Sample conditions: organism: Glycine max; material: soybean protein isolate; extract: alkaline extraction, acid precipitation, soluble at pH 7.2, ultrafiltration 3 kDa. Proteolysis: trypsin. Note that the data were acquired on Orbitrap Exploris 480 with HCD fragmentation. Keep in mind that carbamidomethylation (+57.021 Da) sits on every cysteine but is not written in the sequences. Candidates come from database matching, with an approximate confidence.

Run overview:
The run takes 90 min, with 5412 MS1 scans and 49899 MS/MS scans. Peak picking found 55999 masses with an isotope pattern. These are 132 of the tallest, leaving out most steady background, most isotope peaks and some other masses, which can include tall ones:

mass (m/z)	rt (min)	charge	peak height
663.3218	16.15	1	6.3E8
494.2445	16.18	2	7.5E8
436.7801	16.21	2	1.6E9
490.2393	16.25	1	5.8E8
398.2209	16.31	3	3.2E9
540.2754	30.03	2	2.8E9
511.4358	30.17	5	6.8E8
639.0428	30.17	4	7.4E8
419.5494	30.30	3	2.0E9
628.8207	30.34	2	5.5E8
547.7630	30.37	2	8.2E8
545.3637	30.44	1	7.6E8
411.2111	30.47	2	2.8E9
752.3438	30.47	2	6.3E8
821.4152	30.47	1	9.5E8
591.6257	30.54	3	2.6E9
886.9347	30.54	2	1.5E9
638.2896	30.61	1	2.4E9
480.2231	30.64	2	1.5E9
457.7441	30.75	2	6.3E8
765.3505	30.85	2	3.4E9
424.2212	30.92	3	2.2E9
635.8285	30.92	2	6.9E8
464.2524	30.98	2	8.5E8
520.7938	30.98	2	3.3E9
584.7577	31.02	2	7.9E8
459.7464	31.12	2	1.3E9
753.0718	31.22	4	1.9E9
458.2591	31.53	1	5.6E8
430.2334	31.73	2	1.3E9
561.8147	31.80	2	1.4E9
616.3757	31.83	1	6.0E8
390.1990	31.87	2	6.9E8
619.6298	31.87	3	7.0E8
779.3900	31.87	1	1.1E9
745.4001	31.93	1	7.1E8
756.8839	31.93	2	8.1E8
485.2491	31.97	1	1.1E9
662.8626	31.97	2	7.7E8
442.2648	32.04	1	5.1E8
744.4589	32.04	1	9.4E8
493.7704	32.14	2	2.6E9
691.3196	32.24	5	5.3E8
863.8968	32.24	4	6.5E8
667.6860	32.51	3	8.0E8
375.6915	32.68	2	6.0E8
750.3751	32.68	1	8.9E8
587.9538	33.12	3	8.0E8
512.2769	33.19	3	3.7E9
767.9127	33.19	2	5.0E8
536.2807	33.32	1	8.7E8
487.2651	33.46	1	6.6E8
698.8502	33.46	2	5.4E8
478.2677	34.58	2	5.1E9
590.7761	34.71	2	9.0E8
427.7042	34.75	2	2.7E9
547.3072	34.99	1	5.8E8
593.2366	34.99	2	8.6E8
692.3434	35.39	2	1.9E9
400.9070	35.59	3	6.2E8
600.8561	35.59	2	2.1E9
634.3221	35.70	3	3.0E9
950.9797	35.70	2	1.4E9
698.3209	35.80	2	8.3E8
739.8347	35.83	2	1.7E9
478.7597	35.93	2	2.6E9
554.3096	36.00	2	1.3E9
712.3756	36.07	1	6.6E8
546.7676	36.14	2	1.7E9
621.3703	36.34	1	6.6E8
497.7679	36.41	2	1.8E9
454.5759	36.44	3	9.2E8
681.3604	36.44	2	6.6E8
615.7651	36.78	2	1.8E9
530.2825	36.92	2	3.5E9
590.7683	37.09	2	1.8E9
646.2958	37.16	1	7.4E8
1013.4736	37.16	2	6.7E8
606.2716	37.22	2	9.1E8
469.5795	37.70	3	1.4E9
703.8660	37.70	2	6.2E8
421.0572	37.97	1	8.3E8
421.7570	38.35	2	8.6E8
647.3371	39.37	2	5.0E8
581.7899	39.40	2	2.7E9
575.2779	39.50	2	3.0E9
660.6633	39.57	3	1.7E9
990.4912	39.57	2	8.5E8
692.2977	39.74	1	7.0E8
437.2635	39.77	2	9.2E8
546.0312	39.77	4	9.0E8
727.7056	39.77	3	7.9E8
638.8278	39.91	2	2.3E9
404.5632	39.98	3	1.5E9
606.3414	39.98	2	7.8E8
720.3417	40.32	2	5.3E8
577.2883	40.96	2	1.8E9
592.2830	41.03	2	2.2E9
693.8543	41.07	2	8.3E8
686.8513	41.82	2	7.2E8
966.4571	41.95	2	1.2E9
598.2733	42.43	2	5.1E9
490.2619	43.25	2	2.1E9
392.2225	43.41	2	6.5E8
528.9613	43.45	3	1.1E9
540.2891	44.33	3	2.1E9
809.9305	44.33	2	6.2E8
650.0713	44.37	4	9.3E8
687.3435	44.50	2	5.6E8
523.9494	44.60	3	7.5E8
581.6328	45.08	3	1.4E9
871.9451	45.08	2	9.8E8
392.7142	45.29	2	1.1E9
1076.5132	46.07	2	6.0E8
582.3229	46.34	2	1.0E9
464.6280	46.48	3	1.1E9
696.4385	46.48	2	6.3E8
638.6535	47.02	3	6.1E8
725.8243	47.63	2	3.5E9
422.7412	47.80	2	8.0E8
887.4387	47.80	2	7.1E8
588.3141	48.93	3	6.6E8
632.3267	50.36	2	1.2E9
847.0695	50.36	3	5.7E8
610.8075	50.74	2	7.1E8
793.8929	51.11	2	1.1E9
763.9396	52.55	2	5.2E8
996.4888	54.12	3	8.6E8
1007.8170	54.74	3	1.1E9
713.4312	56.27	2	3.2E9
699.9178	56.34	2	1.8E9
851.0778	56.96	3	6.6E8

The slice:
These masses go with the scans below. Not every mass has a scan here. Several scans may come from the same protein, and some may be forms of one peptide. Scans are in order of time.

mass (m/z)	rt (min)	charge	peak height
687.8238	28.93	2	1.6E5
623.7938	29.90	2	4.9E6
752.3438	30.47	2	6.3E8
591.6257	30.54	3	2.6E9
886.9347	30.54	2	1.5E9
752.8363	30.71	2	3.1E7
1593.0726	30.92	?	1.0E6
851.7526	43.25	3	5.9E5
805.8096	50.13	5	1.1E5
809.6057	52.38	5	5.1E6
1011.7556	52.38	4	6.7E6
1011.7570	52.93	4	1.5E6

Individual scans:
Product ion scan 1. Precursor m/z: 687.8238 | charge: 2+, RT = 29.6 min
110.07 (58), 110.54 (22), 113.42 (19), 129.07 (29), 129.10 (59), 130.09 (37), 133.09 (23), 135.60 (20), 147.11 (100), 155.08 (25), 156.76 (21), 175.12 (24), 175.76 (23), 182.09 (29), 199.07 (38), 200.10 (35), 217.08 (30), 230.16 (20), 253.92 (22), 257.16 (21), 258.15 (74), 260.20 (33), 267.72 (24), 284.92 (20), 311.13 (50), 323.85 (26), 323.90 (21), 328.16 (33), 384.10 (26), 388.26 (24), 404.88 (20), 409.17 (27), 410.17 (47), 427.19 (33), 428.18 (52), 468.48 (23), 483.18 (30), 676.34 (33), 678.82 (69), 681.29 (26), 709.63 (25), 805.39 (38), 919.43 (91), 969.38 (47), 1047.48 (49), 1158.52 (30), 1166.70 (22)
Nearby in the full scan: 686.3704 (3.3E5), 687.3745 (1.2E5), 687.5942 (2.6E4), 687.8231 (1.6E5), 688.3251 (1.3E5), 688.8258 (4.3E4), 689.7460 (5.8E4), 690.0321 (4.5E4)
Peptide call: QAQQNECQIQK
Probability correct: 99%
Peak identities: y1+ = 147.11, y3+ = 388.26, y5+ = 676.34, y6+ = 805.39, y7+ = 919.43, y8+ = 1047.48, b2+ = 200.10, b3+ = 328.16, y1-H2O+ = 129.10, y1-NH3+ = 130.09, y2-H2O+ = 257.16, y2-NH3+ = 258.15, y9-NH3+ = 1158.52, b2-H2O+ = 182.09, b3-NH3+ = 311.13, b6-H2O+ = 681.29, b8-H2O+ = 969.38, p-H2O++ = 678.82

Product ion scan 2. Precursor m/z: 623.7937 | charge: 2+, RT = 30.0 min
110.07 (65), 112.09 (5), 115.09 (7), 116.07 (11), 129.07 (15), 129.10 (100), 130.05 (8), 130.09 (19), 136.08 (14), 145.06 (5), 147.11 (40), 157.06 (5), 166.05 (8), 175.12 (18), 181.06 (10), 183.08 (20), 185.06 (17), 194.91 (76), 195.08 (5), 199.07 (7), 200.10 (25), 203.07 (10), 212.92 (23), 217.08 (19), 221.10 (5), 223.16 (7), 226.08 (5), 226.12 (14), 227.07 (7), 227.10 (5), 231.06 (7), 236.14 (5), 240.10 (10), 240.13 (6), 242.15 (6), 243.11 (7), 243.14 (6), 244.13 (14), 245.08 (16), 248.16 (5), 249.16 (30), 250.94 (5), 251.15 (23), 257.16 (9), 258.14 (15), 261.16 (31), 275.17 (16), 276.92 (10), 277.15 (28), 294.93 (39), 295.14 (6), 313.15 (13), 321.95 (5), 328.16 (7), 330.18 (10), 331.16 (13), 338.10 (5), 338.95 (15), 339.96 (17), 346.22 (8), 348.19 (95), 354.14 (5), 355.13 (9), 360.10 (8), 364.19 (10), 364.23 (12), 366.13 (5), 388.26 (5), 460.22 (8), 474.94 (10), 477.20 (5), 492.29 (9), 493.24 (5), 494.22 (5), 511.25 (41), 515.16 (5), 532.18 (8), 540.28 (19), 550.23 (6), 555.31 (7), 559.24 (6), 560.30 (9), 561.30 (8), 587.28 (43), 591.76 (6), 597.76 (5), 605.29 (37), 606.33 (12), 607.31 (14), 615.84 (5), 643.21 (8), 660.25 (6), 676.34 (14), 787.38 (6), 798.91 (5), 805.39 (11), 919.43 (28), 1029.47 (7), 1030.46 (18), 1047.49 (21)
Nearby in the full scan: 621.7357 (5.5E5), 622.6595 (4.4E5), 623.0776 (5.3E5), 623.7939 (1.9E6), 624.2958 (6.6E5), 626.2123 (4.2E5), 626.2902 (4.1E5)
Relative to scan 1, this peptide measures about 128.06 Da lighter. Shared peaks include that scan's y1+, y3+, y5+, y6+, y7+ and y8+. Moved by the same mass: scan 1's b3+ to 200.10 (b2+ here).
Peptide call: AQQNECQIQK
Probability correct: 99%
Peak identities: y1+ = 147.11, y2+ = 275.17, y3+ = 388.26, y5+ = 676.34, y6+ = 805.39, y7+ = 919.43, y7++ = 460.22, y8+ = 1047.49, b2+ = 200.10, b3+ = 328.16, y1-H2O+ = 129.10, y1-NH3+ = 130.09, y2-H2O+ = 257.16, y2-NH3+ = 258.14, y8-H2O+ = 1029.47, y8-NH3+ = 1030.46, b2-NH3+ = 183.08

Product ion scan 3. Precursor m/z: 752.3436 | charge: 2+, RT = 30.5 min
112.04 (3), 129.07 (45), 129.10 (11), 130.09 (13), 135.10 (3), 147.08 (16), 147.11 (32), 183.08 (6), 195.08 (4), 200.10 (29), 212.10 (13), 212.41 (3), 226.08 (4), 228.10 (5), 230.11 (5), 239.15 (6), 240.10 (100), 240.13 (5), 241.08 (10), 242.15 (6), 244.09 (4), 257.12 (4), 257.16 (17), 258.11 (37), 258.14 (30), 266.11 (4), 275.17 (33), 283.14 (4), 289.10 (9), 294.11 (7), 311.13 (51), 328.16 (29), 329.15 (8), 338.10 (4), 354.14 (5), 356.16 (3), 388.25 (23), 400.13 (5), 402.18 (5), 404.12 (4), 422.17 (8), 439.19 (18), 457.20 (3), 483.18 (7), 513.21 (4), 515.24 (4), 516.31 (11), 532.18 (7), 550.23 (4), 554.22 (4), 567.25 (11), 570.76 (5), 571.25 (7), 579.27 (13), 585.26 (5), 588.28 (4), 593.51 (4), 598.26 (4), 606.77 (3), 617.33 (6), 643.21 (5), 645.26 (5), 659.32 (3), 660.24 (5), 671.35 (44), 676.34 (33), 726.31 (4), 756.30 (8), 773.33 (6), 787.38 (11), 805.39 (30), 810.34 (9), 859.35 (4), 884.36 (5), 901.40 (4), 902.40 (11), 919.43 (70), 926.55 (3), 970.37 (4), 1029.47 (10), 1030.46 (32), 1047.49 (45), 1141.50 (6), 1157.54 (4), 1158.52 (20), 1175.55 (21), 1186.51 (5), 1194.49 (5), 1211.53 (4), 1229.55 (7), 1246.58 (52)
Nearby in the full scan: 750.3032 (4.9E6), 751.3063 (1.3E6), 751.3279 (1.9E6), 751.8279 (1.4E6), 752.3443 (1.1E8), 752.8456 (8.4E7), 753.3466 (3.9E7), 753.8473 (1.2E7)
Relative to scan 1, the neutral mass is about 129.04 Da heavier. The peaks in common include scan 1's y1+, y3+, y5+, y6+, y7+ and y8+. Shifted by that mass: scan 1's b2+ to 329.15 (b3+ here), b3+ to 457.20 (b4+ here).
Peptide call: EQAQQNECQIQK
Probability correct: 99%
Peak identities: y1+ = 147.11, y2+ = 275.17, y3+ = 388.25, y4+ = 516.31, y5+ = 676.34, y6+ = 805.39, y7+ = 919.43, y8+ = 1047.49, y9+ = 1175.55, y9++ = 588.28, y10+ = 1246.58, b2+ = 258.11, b3+ = 329.15, b4+ = 457.20, b5+ = 585.26, y1-H2O+ = 129.10, y1-NH3+ = 130.09, y2-H2O+ = 257.16, y2-NH3+ = 258.14, y5-NH3+ = 659.32, y6-H2O+ = 787.38, y7-NH3+ = 902.40, y8-H2O+ = 1029.47, y8-NH3+ = 1030.46, y8-H2O++ = 515.24, y9-H2O+ = 1157.54, y9-NH3+ = 1158.52, y9-H2O++ = 579.27, y10-NH3+ = 1229.55, b2-H2O+ = 240.10, b2-NH3+ = 241.08, b3-H2O+ = 311.13, b4-H2O+ = 439.19, b5-H2O+ = 567.25, b7-H2O+ = 810.34, b8-H2O+ = 970.37, a2+ = 230.11, int(QA) = 200.10, int(NE-H2O) = 226.08, int(QI) = 242.15, int(NE) = 244.09, int(QQ) = 257.12, int(CQ) = 289.10, int(QAQ) = 328.16, int(CQI) = 402.18, int(NEC) = 404.12, int(QNEC) = 532.18

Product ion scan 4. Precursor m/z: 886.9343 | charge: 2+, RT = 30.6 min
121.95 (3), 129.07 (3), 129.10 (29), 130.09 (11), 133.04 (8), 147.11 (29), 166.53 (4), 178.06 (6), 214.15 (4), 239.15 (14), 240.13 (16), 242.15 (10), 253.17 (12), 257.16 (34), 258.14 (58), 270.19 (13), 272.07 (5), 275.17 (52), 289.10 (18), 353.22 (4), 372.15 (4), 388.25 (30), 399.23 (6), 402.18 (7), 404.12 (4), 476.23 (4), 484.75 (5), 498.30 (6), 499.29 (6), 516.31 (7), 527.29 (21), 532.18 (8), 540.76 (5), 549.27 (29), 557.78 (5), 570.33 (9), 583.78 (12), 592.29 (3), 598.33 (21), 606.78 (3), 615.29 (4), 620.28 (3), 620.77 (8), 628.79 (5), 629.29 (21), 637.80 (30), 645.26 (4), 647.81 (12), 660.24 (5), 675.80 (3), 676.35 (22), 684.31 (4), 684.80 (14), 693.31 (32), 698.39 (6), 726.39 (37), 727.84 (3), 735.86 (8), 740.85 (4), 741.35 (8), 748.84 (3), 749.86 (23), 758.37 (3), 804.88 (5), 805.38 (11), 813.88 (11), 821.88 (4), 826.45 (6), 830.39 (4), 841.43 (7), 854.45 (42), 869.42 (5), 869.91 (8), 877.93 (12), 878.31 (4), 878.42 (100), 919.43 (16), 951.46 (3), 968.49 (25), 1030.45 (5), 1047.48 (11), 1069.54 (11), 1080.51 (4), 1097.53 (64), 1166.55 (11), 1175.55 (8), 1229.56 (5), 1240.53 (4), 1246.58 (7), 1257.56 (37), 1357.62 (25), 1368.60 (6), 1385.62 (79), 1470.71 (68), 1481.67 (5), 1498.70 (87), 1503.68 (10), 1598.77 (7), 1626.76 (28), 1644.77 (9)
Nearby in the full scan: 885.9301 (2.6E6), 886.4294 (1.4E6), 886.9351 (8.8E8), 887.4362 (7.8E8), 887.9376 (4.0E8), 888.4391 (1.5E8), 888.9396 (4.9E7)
Compared with scan 3, this peptide measures about 269.18 Da heavier. Recurring here: scan 3's y3+, y4+, y5+, y6+, y7+, y8+, y9+ and y10+. Moved by the same mass: that scan's b2+ to 527.29 (b4+ here), b3+ to 598.33 (b5+ here), b4+ to 726.39 (b6+ here), b5+ to 854.45 (b7+ here).
Peptide call: LREQAQQNECQIQK
Probability correct: 99%
Peak identities: y1+ = 147.11, y2+ = 275.17, y3+ = 388.25, y4+ = 516.31, y5+ = 676.35, y6+ = 805.38, y7+ = 919.43, y8+ = 1047.48, y9+ = 1175.55, y10+ = 1246.58, y12+ = 1503.68, y13++ = 830.39, b2+ = 270.19, b3+ = 399.23, b4+ = 527.29, b5+ = 598.33, b6+ = 726.39, b7+ = 854.45, b8+ = 968.49, b8++ = 484.75, b9+ = 1097.53, b9++ = 549.27, b10+ = 1257.56, b10++ = 629.29, b11+ = 1385.62, b11++ = 693.31, b12+ = 1498.70, b12++ = 749.86, b13+ = 1626.76, b13++ = 813.88, y1-H2O+ = 129.10, y1-NH3+ = 130.09, y2-H2O+ = 257.16, y2-NH3+ = 258.14, y4-H2O+ = 498.30, y4-NH3+ = 499.29, y8-NH3+ = 1030.45, y10-NH3+ = 1229.56, y10-NH3++ = 615.29, y11-NH3+ = 1357.62, y13-NH3++ = 821.88, b2-NH3+ = 253.17, b8-NH3+ = 951.46, b8-NH3++ = 476.23, b9-NH3+ = 1080.51, b9-NH3++ = 540.76, b10-NH3+ = 1240.53, b10-H2O++ = 620.28, b10-NH3++ = 620.77, b11-NH3+ = 1368.60, b11-H2O++ = 684.31, b11-NH3++ = 684.80, b12-NH3+ = 1481.67, b12-H2O++ = 740.85, b12-NH3++ = 741.35, b13-H2O++ = 804.88, a5+ = 570.33, a6+ = 698.39, a7+ = 826.45, a9+ = 1069.54, a12+ = 1470.71, a13+ = 1598.77, p-H2O++ = 877.93, p-NH3++ = 878.42, int(QI-CO) = 214.15, int(QI) = 242.15, int(CQ) = 289.10, int(QNE) = 372.15, int(CQI) = 402.18, int(NEC) = 404.12, int(QNEC) = 532.18, immonium C(cam) = 133.04

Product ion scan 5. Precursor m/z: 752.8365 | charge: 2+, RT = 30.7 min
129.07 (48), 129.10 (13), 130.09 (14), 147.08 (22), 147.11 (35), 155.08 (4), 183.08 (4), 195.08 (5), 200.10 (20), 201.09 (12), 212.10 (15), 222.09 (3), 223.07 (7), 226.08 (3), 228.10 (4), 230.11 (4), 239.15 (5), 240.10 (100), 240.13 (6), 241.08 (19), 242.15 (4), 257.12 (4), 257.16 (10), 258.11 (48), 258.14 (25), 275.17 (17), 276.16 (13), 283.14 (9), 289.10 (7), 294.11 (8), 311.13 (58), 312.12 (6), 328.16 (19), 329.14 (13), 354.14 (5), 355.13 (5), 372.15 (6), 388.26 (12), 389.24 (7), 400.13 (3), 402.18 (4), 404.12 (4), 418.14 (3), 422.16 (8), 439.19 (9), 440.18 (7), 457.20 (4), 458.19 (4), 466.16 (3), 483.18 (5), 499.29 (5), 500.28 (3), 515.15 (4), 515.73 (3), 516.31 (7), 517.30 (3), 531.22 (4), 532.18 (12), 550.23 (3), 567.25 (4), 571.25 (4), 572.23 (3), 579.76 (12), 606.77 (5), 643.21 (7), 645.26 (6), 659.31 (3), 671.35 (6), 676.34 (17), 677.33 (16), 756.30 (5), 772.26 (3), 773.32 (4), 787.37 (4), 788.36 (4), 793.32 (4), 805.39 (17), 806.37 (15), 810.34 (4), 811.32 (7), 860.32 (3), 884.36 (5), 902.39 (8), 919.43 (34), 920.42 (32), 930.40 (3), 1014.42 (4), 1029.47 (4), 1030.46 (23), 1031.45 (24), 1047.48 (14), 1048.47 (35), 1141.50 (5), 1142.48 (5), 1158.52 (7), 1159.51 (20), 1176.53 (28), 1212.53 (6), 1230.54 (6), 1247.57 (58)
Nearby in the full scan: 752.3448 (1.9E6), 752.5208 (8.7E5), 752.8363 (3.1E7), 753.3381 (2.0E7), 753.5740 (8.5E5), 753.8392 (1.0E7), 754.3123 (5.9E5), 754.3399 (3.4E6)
Against scan 3, this peptide measures about 0.99 Da heavier. Shared peaks include that scan's b3+, b4+, y1+, y2+, y3+, y4+, y5+ and y6+. Moved by the same mass: scan 3's y7+ to 920.42, y8+ to 1048.47, y9+ to 1176.53, y10+ to 1247.57.
Peptide call: EQAQQN(+0.98)ECQIQK
Probability correct: 90%
Alternatives: EQAQQ(+0.98)NECQIQK [5%]
The site of the modification is ambiguous.
Peak identities under the best match: y1+ = 147.11, y2+ = 275.17, y3+ = 388.26, y4+ = 516.31, y5+ = 676.34, y6+ = 805.39, y7+ = 920.42, y8+ = 1048.47, y9+ = 1176.53, y10+ = 1247.57, b2+ = 258.11, b3+ = 329.14, b4+ = 457.20, y1-H2O+ = 129.10, y1-NH3+ = 130.09, y2-H2O+ = 257.16, y2-NH3+ = 258.14, y4-NH3+ = 499.29, y5-NH3+ = 659.31, y6-H2O+ = 787.37, y6-NH3+ = 788.36, y7-H2O+ = 902.39, y8-H2O+ = 1030.46, y8-NH3+ = 1031.45, y8-H2O++ = 515.73, y9-H2O+ = 1158.52, y9-NH3+ = 1159.51, y9-H2O++ = 579.76, y10-NH3+ = 1230.54, b2-H2O+ = 240.10, b2-NH3+ = 241.08, b3-H2O+ = 311.13, b3-NH3+ = 312.12, b4-H2O+ = 439.19, b4-NH3+ = 440.18, b5-H2O+ = 567.25, b7-H2O+ = 811.32, a2+ = 230.11, int(QA) = 200.10, int(QI) = 242.15, int(QQ) = 257.12, int(CQ) = 289.10, int(QAQ) = 328.16, int(QQN(+0.98)) = 372.15, int(ECQ-H2O) = 400.13, int(CQI) = 402.18, int(ECQ) = 418.14, int(ECQI) = 531.22

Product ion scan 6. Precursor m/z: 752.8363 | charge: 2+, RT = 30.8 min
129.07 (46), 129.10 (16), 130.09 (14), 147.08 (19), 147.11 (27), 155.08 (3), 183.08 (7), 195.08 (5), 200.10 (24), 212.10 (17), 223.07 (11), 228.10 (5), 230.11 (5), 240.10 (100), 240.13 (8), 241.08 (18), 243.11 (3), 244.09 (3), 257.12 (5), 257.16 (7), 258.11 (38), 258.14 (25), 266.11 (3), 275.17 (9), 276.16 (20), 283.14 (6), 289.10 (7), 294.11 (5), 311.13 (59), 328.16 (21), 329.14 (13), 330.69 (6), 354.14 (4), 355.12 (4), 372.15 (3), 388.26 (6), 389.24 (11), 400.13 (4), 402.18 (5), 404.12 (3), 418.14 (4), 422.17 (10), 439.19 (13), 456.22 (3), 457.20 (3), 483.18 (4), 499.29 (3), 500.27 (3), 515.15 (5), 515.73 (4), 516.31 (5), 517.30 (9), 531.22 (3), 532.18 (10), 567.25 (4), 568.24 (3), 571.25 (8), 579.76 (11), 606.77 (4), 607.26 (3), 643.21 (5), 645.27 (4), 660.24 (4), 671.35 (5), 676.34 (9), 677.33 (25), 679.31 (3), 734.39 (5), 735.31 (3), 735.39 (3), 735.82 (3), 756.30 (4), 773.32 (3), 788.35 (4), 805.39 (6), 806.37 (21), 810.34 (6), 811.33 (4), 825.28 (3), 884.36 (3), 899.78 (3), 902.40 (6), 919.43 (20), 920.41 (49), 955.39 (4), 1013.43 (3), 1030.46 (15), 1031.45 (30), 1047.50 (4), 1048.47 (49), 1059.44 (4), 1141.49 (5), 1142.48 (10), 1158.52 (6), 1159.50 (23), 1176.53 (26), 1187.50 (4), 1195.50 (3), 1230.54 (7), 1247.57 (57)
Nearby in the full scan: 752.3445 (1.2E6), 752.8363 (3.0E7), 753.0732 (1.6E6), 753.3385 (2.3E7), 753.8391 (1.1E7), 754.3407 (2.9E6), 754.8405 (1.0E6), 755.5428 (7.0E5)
The same precursor as scan 5 and at about the same time. A modification may sit on another residue here, which would move the fragments between the two sites. The peaks in common include scan 5's b4+, y1+, y2+, y3+, y7+, y8+, y9+ and y10+.
Peptide call: EQAQQNECQ(+0.98)IQK
Probability correct: 65%
Alternatives: EQAQQNECQIQ(+0.98)K [30%]
The site of the modification is ambiguous.
Peak identities under the best match: y1+ = 147.11, y2+ = 275.17, y3+ = 388.26, y4+ = 517.30, y5+ = 677.33, y6+ = 806.37, y7+ = 920.41, y8+ = 1048.47, y9+ = 1176.53, y10+ = 1247.57, b2+ = 258.11, b3+ = 329.14, b4+ = 457.20, y1-H2O+ = 129.10, y1-NH3+ = 130.09, y2-H2O+ = 257.16, y2-NH3+ = 258.14, y4-H2O+ = 499.29, y4-NH3+ = 500.27, y6-H2O+ = 788.35, y7-H2O+ = 902.40, y8-H2O+ = 1030.46, y8-NH3+ = 1031.45, y8-H2O++ = 515.73, y9-H2O+ = 1158.52, y9-NH3+ = 1159.50, y9-H2O++ = 579.76, y10-NH3+ = 1230.54, y11-H2O++ = 679.31, b2-H2O+ = 240.10, b2-NH3+ = 241.08, b3-H2O+ = 311.13, b4-H2O+ = 439.19, b5-H2O+ = 567.25, b5-NH3+ = 568.24, b7-H2O+ = 810.34, b7-NH3+ = 811.33, a2+ = 230.11, int(QA) = 200.10, int(QN) = 243.11, int(NE) = 244.09, int(QQ) = 257.12, int(QAQ) = 328.16, int(QNE-H2O) = 354.14, int(QNE) = 372.15, int(NEC) = 404.12, int(QAQQ) = 456.22, int(CQ(+0.98)IQ) = 531.22, int(QNEC) = 532.18

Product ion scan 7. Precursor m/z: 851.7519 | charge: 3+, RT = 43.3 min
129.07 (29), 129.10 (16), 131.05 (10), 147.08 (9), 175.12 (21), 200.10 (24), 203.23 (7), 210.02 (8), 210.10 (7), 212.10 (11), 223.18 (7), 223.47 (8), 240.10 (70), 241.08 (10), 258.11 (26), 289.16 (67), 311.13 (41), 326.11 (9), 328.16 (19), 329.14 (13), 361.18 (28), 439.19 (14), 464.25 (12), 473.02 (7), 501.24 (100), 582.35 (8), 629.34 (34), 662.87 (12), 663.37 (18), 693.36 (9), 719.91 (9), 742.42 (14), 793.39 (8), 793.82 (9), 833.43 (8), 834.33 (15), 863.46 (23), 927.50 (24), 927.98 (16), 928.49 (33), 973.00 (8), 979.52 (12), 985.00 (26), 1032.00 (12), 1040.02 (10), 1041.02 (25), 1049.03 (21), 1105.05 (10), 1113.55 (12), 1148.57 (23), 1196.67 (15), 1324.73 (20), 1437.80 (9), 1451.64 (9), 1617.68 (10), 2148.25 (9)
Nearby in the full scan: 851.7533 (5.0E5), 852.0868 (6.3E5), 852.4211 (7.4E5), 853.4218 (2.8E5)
Relative to scan 3, the neutral mass is about 1049.56 Da heavier. Recurring here: that scan's b2+ and b3+. Shifted by that mass: that scan's y1+ to 1196.67 (y10+ here), y2+ to 1324.73 (y11+ here).
Peptide call: EQAQQNECQIQK(+27.99)LNALKPDNR
Probability correct: 90%
Peak identities: y1+ = 175.12, y2+ = 289.16, y4+ = 501.24, y5+ = 629.34, y6+ = 742.42, y8+ = 927.50, y8++ = 464.25, y10+ = 1196.67, y11+ = 1324.73, y11++ = 662.87, y14++ = 863.46, y15++ = 927.98, y16++ = 985.00, y17++ = 1049.03, y19++ = 1148.57, b2+ = 258.11, b3+ = 329.14, y17-H2O++ = 1040.02, b2-H2O+ = 240.10, b2-NH3+ = 241.08, b3-H2O+ = 311.13, b4-H2O+ = 439.19, int(QA) = 200.10, int(QAQ) = 328.16, y11++ 13C = 663.37

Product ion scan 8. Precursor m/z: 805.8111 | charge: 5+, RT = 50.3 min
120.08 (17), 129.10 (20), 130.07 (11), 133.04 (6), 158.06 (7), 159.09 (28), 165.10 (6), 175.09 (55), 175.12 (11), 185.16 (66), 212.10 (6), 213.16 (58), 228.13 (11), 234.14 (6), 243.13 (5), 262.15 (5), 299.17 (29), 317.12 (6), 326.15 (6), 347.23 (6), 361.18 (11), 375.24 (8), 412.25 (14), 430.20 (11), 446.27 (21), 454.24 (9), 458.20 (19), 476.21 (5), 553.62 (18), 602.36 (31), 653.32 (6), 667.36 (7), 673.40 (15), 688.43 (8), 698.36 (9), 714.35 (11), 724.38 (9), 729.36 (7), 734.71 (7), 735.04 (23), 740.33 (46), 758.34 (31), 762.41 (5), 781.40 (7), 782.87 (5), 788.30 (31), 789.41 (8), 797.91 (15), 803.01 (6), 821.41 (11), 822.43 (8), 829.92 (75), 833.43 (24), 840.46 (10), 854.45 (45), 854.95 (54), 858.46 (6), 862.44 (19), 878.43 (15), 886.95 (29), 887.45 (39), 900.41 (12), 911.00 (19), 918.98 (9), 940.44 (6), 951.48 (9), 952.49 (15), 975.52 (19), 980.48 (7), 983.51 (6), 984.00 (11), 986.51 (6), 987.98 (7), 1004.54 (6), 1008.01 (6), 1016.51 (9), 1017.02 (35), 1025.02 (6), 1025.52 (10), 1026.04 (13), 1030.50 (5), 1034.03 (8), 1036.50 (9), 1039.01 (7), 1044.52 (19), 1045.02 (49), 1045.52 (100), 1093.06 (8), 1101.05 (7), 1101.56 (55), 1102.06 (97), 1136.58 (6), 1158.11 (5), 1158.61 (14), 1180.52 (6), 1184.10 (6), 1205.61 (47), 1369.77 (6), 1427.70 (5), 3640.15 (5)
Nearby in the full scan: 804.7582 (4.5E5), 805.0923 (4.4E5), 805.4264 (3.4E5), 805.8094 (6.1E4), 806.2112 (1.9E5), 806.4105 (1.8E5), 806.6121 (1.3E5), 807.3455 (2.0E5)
Peptide call: LNALKPDNRIES(-18.01)EGGFIETWNPNNKPFQCAGVALSR
Probability correct: 25%
Alternatives: LNALKPD(-18.01)NRIESEGGFIETWNPNNKPFQCAGVALSR [15%]; LNALKPDNRIESE(-18.01)GGFIETWNPNNKPFQCAGVALSR [15%]; LNALKPDNRIE(-18.01)SEGGFIETWNPNNKPFQCAGVALSR [15%]
The site of the modification is ambiguous.
Peak identities under the best match: y1+ = 175.12, y2+ = 262.15, y3+ = 375.24, y4+ = 446.27, y6+ = 602.36, y7+ = 673.40, y8+ = 833.43, y11+ = 1205.61, y13++ = 724.38, y14++ = 781.40, y15++ = 829.92, y15+++ = 553.62, y16++ = 886.95, y18++ = 1030.50, b2+ = 228.13, b3+ = 299.17, b4+ = 412.25, b16++ = 862.44, b17++ = 918.98, b18++ = 983.51, b19++ = 1034.03, y15-NH3++ = 821.41, y16-NH3++ = 878.43, b19-H2O++ = 1025.02, b19-NH3++ = 1025.52, int(NPN) = 326.15, int(PNNK) = 454.24, int(PNNKPF) = 698.36, immonium F = 120.08, immonium C(cam) = 133.04, immonium W = 159.09, y16++ 13C = 887.45, b18++ 13C = 984.00

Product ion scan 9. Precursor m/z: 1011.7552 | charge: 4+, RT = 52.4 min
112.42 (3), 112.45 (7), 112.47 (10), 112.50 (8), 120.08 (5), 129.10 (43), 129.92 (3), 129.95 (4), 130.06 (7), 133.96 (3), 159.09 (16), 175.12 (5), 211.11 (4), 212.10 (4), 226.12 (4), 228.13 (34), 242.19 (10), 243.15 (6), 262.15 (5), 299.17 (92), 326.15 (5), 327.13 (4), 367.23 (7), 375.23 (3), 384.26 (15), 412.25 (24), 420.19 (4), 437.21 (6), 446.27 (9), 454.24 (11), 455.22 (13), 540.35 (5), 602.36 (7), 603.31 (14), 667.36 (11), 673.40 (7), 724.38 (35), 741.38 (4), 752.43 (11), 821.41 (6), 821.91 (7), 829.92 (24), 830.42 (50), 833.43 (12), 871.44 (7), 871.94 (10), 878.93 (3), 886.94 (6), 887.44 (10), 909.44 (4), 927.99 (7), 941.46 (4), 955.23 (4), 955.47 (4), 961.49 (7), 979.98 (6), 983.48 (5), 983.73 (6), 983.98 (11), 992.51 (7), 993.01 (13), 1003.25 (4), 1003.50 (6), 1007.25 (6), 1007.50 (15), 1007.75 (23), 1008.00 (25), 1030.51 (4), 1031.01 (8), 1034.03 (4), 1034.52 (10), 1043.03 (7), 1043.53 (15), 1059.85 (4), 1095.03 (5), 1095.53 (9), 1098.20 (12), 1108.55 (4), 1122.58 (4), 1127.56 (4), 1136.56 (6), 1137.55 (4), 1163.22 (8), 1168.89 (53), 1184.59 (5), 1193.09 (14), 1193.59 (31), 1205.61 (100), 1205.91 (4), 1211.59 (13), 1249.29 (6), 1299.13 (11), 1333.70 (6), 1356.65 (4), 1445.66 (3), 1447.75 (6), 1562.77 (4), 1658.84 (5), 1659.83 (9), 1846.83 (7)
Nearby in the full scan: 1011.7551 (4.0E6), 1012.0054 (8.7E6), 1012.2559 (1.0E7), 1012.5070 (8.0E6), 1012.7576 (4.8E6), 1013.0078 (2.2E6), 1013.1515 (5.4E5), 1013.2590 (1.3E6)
Peptide call: LNALKPDN(+0.98)RIESEGGFIETWNPNNKPFQCAGVALSR
Probability correct: 50%
Alternatives: LNALKPDNRIESEGGFIETWNPN(+0.98)NKPFQCAGVALSR [35%]
The site of the modification is ambiguous.
Peak identities under the best match: y1+ = 175.12, y2+ = 262.15, y3+ = 375.23, y4+ = 446.27, y6+ = 602.36, y7+ = 673.40, y8+ = 833.43, y9+ = 961.49, y10+ = 1108.55, y11+ = 1205.61, y11++ = 603.31, y12+ = 1333.70, y12++ = 667.36, y13+ = 1447.75, y13++ = 724.38, y15+ = 1658.84, y15++ = 829.92, y16++ = 886.94, y17++ = 979.98, y18++ = 1030.51, y19++ = 1095.03, y28+++ = 1059.85, y29+++ = 1098.20, y31+++ = 1168.89, y32+++ = 1211.59, y33+++ = 1249.29, y35++++ = 983.48, b2+ = 228.13, b3+ = 299.17, b4+ = 412.25, b5+ = 540.35, b7+ = 752.43, b13++ = 741.38, b16++ = 871.94, b18++ = 993.01, b19++ = 1043.53, b20++ = 1136.56, b21++ = 1193.59, b23++ = 1299.13, y15-NH3++ = 821.41, b2-NH3+ = 211.11, b19-H2O++ = 1034.52, b20-H2O++ = 1127.56, b21-H2O++ = 1184.59, a4+ = 384.26, p-H2O++++ = 1007.25, p-NH3++++ = 1007.50, int(NP) = 212.10, int(LK) = 242.19, int(NK) = 243.15, int(NPN) = 326.15, int(PNNK) = 454.24, immonium F = 120.08, immonium W = 159.09, y15-NH3++ 13C = 821.91, y16++ 13C = 887.44, y35++++ 13C = 983.73, y35++++ 13C2 = 983.98, p-NH3++++ 13C = 1007.75, p-NH3++++ 13C2 = 1008.00, y18++ 13C = 1031.01, y15+ 13C = 1659.83

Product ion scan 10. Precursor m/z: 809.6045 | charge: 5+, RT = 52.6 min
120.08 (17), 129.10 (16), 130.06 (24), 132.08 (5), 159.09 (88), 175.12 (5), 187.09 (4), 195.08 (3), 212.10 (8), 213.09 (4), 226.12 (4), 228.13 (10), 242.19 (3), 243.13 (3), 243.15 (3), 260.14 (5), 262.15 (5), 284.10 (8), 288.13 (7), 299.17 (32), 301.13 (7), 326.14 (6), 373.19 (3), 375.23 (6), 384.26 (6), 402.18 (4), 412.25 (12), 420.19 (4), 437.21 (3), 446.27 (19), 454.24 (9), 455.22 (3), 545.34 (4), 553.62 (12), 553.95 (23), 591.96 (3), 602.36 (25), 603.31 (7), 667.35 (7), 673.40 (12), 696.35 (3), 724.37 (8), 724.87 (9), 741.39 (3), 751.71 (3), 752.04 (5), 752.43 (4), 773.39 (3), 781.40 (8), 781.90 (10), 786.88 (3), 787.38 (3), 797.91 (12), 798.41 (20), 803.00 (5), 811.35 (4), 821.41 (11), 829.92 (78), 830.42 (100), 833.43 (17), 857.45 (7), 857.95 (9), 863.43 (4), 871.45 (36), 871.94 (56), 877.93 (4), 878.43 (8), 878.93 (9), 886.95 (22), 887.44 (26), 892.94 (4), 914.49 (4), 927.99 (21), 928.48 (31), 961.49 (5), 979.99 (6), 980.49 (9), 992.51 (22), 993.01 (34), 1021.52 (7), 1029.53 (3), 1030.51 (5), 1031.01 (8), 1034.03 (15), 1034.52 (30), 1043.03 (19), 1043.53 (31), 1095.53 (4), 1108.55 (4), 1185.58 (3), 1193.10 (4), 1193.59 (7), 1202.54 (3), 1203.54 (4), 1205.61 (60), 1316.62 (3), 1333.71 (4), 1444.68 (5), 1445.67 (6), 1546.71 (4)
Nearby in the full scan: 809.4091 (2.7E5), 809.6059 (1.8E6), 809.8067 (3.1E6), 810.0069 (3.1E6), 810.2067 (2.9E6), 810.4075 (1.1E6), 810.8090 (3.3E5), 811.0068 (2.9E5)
Peptide call: LNALKPDNRIESEGGFIETWN(+0.98)PNNKPFQCAGVALSR
Probability correct: 45%
Alternatives: LNALKPDNRIESEGGFIETWNPN(+0.98)NKPFQCAGVALSR [15%]; LNALKPDNRIESEGGFIETWNPNNKPFQCAGVALSR selected as M+1 [10%]; LNALKPDN(+0.98)RIESEGGFIETWNPNNKPFQCAGVALSR [5%]
Peak identities under the best match: y1+ = 175.12, y2+ = 262.15, y3+ = 375.23, y4+ = 446.27, y5+ = 545.34, y6+ = 602.36, y7+ = 673.40, y8+ = 833.43, y9+ = 961.49, y10+ = 1108.55, y11+ = 1205.61, y11++ = 603.31, y12+ = 1333.71, y12++ = 667.35, y13++ = 724.37, y14++ = 781.40, y15++ = 829.92, y15+++ = 553.62, y16++ = 887.44, y16+++ = 591.96, y17++ = 980.49, y18++ = 1031.01, y19++ = 1095.53, b2+ = 228.13, b3+ = 299.17, b4+ = 412.25, b7+ = 752.43, b15++ = 797.91, b16++ = 871.45, b17++ = 927.99, b18++ = 992.51, b19++ = 1043.03, b21++ = 1193.59, y15-NH3++ = 821.41, y16-H2O++ = 878.43, b19-H2O++ = 1034.03, b19-NH3++ = 1034.52, a4+ = 384.26, int(PN) = 212.10, int(PD) = 213.09, int(LK) = 242.19, int(NK) = 243.15, int(TW-CO) = 260.14, int(TW) = 288.13, int(PNN) = 326.14, int(PFQ) = 373.19, int(PNNK) = 454.24, int(KPDN) = 455.22, immonium F = 120.08, immonium W = 159.09, y15+++ 13C = 553.95, y13++ 13C = 724.87, y14++ 13C = 781.90, b15++ 13C = 798.41, y15++ 13C = 830.42, b16++ 13C = 871.94, y16-H2O++ 13C = 878.93, b17++ 13C = 928.48, b18++ 13C = 993.01, b19++ 13C = 1043.53

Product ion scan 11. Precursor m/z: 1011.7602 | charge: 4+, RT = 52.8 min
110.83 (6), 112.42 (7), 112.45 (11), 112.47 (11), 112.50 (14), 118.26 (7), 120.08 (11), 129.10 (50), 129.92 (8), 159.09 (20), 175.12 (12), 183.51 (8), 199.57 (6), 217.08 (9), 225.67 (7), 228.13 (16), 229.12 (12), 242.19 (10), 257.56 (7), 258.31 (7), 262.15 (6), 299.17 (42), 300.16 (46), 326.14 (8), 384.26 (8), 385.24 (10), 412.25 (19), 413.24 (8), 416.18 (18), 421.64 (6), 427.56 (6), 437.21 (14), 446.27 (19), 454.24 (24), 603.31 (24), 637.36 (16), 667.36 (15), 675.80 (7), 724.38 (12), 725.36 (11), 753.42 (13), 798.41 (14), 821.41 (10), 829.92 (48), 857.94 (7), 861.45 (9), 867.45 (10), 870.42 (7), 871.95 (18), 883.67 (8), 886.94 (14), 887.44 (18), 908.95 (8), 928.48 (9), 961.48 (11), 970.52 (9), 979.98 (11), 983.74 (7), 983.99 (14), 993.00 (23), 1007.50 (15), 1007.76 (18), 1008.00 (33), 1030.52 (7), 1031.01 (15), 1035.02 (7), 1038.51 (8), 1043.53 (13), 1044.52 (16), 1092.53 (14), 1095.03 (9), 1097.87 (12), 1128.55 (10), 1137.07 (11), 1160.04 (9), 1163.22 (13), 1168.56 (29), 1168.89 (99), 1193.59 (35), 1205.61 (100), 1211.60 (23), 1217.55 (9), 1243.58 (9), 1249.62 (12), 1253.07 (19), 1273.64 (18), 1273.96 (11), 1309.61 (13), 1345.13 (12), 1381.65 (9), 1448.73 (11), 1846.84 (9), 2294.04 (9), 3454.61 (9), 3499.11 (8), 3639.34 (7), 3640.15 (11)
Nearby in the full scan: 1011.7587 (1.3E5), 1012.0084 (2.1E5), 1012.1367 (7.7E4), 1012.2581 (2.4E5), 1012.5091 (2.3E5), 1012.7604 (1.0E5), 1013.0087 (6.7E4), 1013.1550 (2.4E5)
Peptide call: LN(+0.98)ALKPDNRIESEGGFIETWNPNNKPFQCAGVALSR
Probability correct: 60%
Alternatives: LNALKPDN(+0.98)RIESEGGFIETWNPNNKPFQCAGVALSR [25%]
The site of the modification is ambiguous.
Peak identities under the best match: y1+ = 175.12, y2+ = 262.15, y4+ = 446.27, y9+ = 961.48, y11+ = 1205.61, y11++ = 603.31, y12++ = 667.36, y13++ = 724.38, y15++ = 829.92, y16++ = 886.94, y17++ = 979.98, y18++ = 1030.52, y19++ = 1095.03, y29+++ = 1097.87, y31+++ = 1168.56, b2+ = 229.12, b3+ = 300.16, b4+ = 413.24, b7+ = 753.42, b8+ = 867.45, b15++ = 798.41, b16++ = 871.95, b17++ = 928.48, b18++ = 993.00, b19++ = 1043.53, b21++ = 1193.59, y15-NH3++ = 821.41, y25-NH3++ = 1381.65, b18-H2O++ = 983.99, b19-NH3++ = 1035.02, a4+ = 385.24, p-NH3++++ = 1007.50, int(ES) = 217.08, int(AGV) = 228.13, int(LK) = 242.19, int(AGVA) = 299.17, int(NPN) = 326.14, int(PNNK) = 454.24, int(PDNRIE) = 725.36, immonium F = 120.08, immonium W = 159.09, y16++ 13C = 887.44, p-NH3++++ 13C = 1007.76, p-NH3++++ 13C2 = 1008.00, y31+++ 13C = 1168.89

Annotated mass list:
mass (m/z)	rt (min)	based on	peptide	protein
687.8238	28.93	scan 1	QAQQNECQIQK	GY2
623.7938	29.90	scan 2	AQQNECQIQK	GY2
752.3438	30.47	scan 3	EQAQQNECQIQK	GY2
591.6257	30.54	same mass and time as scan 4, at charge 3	LREQAQQNECQIQK	GY2
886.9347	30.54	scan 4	LREQAQQNECQIQK	GY2
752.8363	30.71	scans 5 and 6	EQAQQN(+0.98)ECQIQK (site uncertain)	GY2
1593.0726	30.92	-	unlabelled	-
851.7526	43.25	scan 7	EQAQQNECQIQK(+27.99)LNALKPDNR	GY2
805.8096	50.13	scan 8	LNALKPDNRIES(-18.01)EGGFIETWNPNNKPFQCAGVALSR (only a guess)	GY2 (or a close relative), if the peptide is right
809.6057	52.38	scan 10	LNALKPDNRIESEGGFIETWN(+0.98)PNNKPFQCAGVALSR (only a guess)	GY2 (or a close relative), if the peptide is right
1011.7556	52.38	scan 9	LNALKPDN(+0.98)RIESEGGFIETWNPNNKPFQCAGVALSR (site uncertain)	GY2 (or a close relative)
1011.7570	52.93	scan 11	LN(+0.98)ALKPDNRIESEGGFIETWNPNNKPFQCAGVALSR (uncertain)	GY2 (or a close relative), if the peptide is right

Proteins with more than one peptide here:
- Scans 1, 2, 3, 4, 5, 6, 7 and 9: 6 peptides of Glycinin G2 (GY2, P04405). These scans cover residues 19-68 of its 485 residues. 1 of the peptides could also come from a close relative. Scans 8, 10 and 11 may belong here too.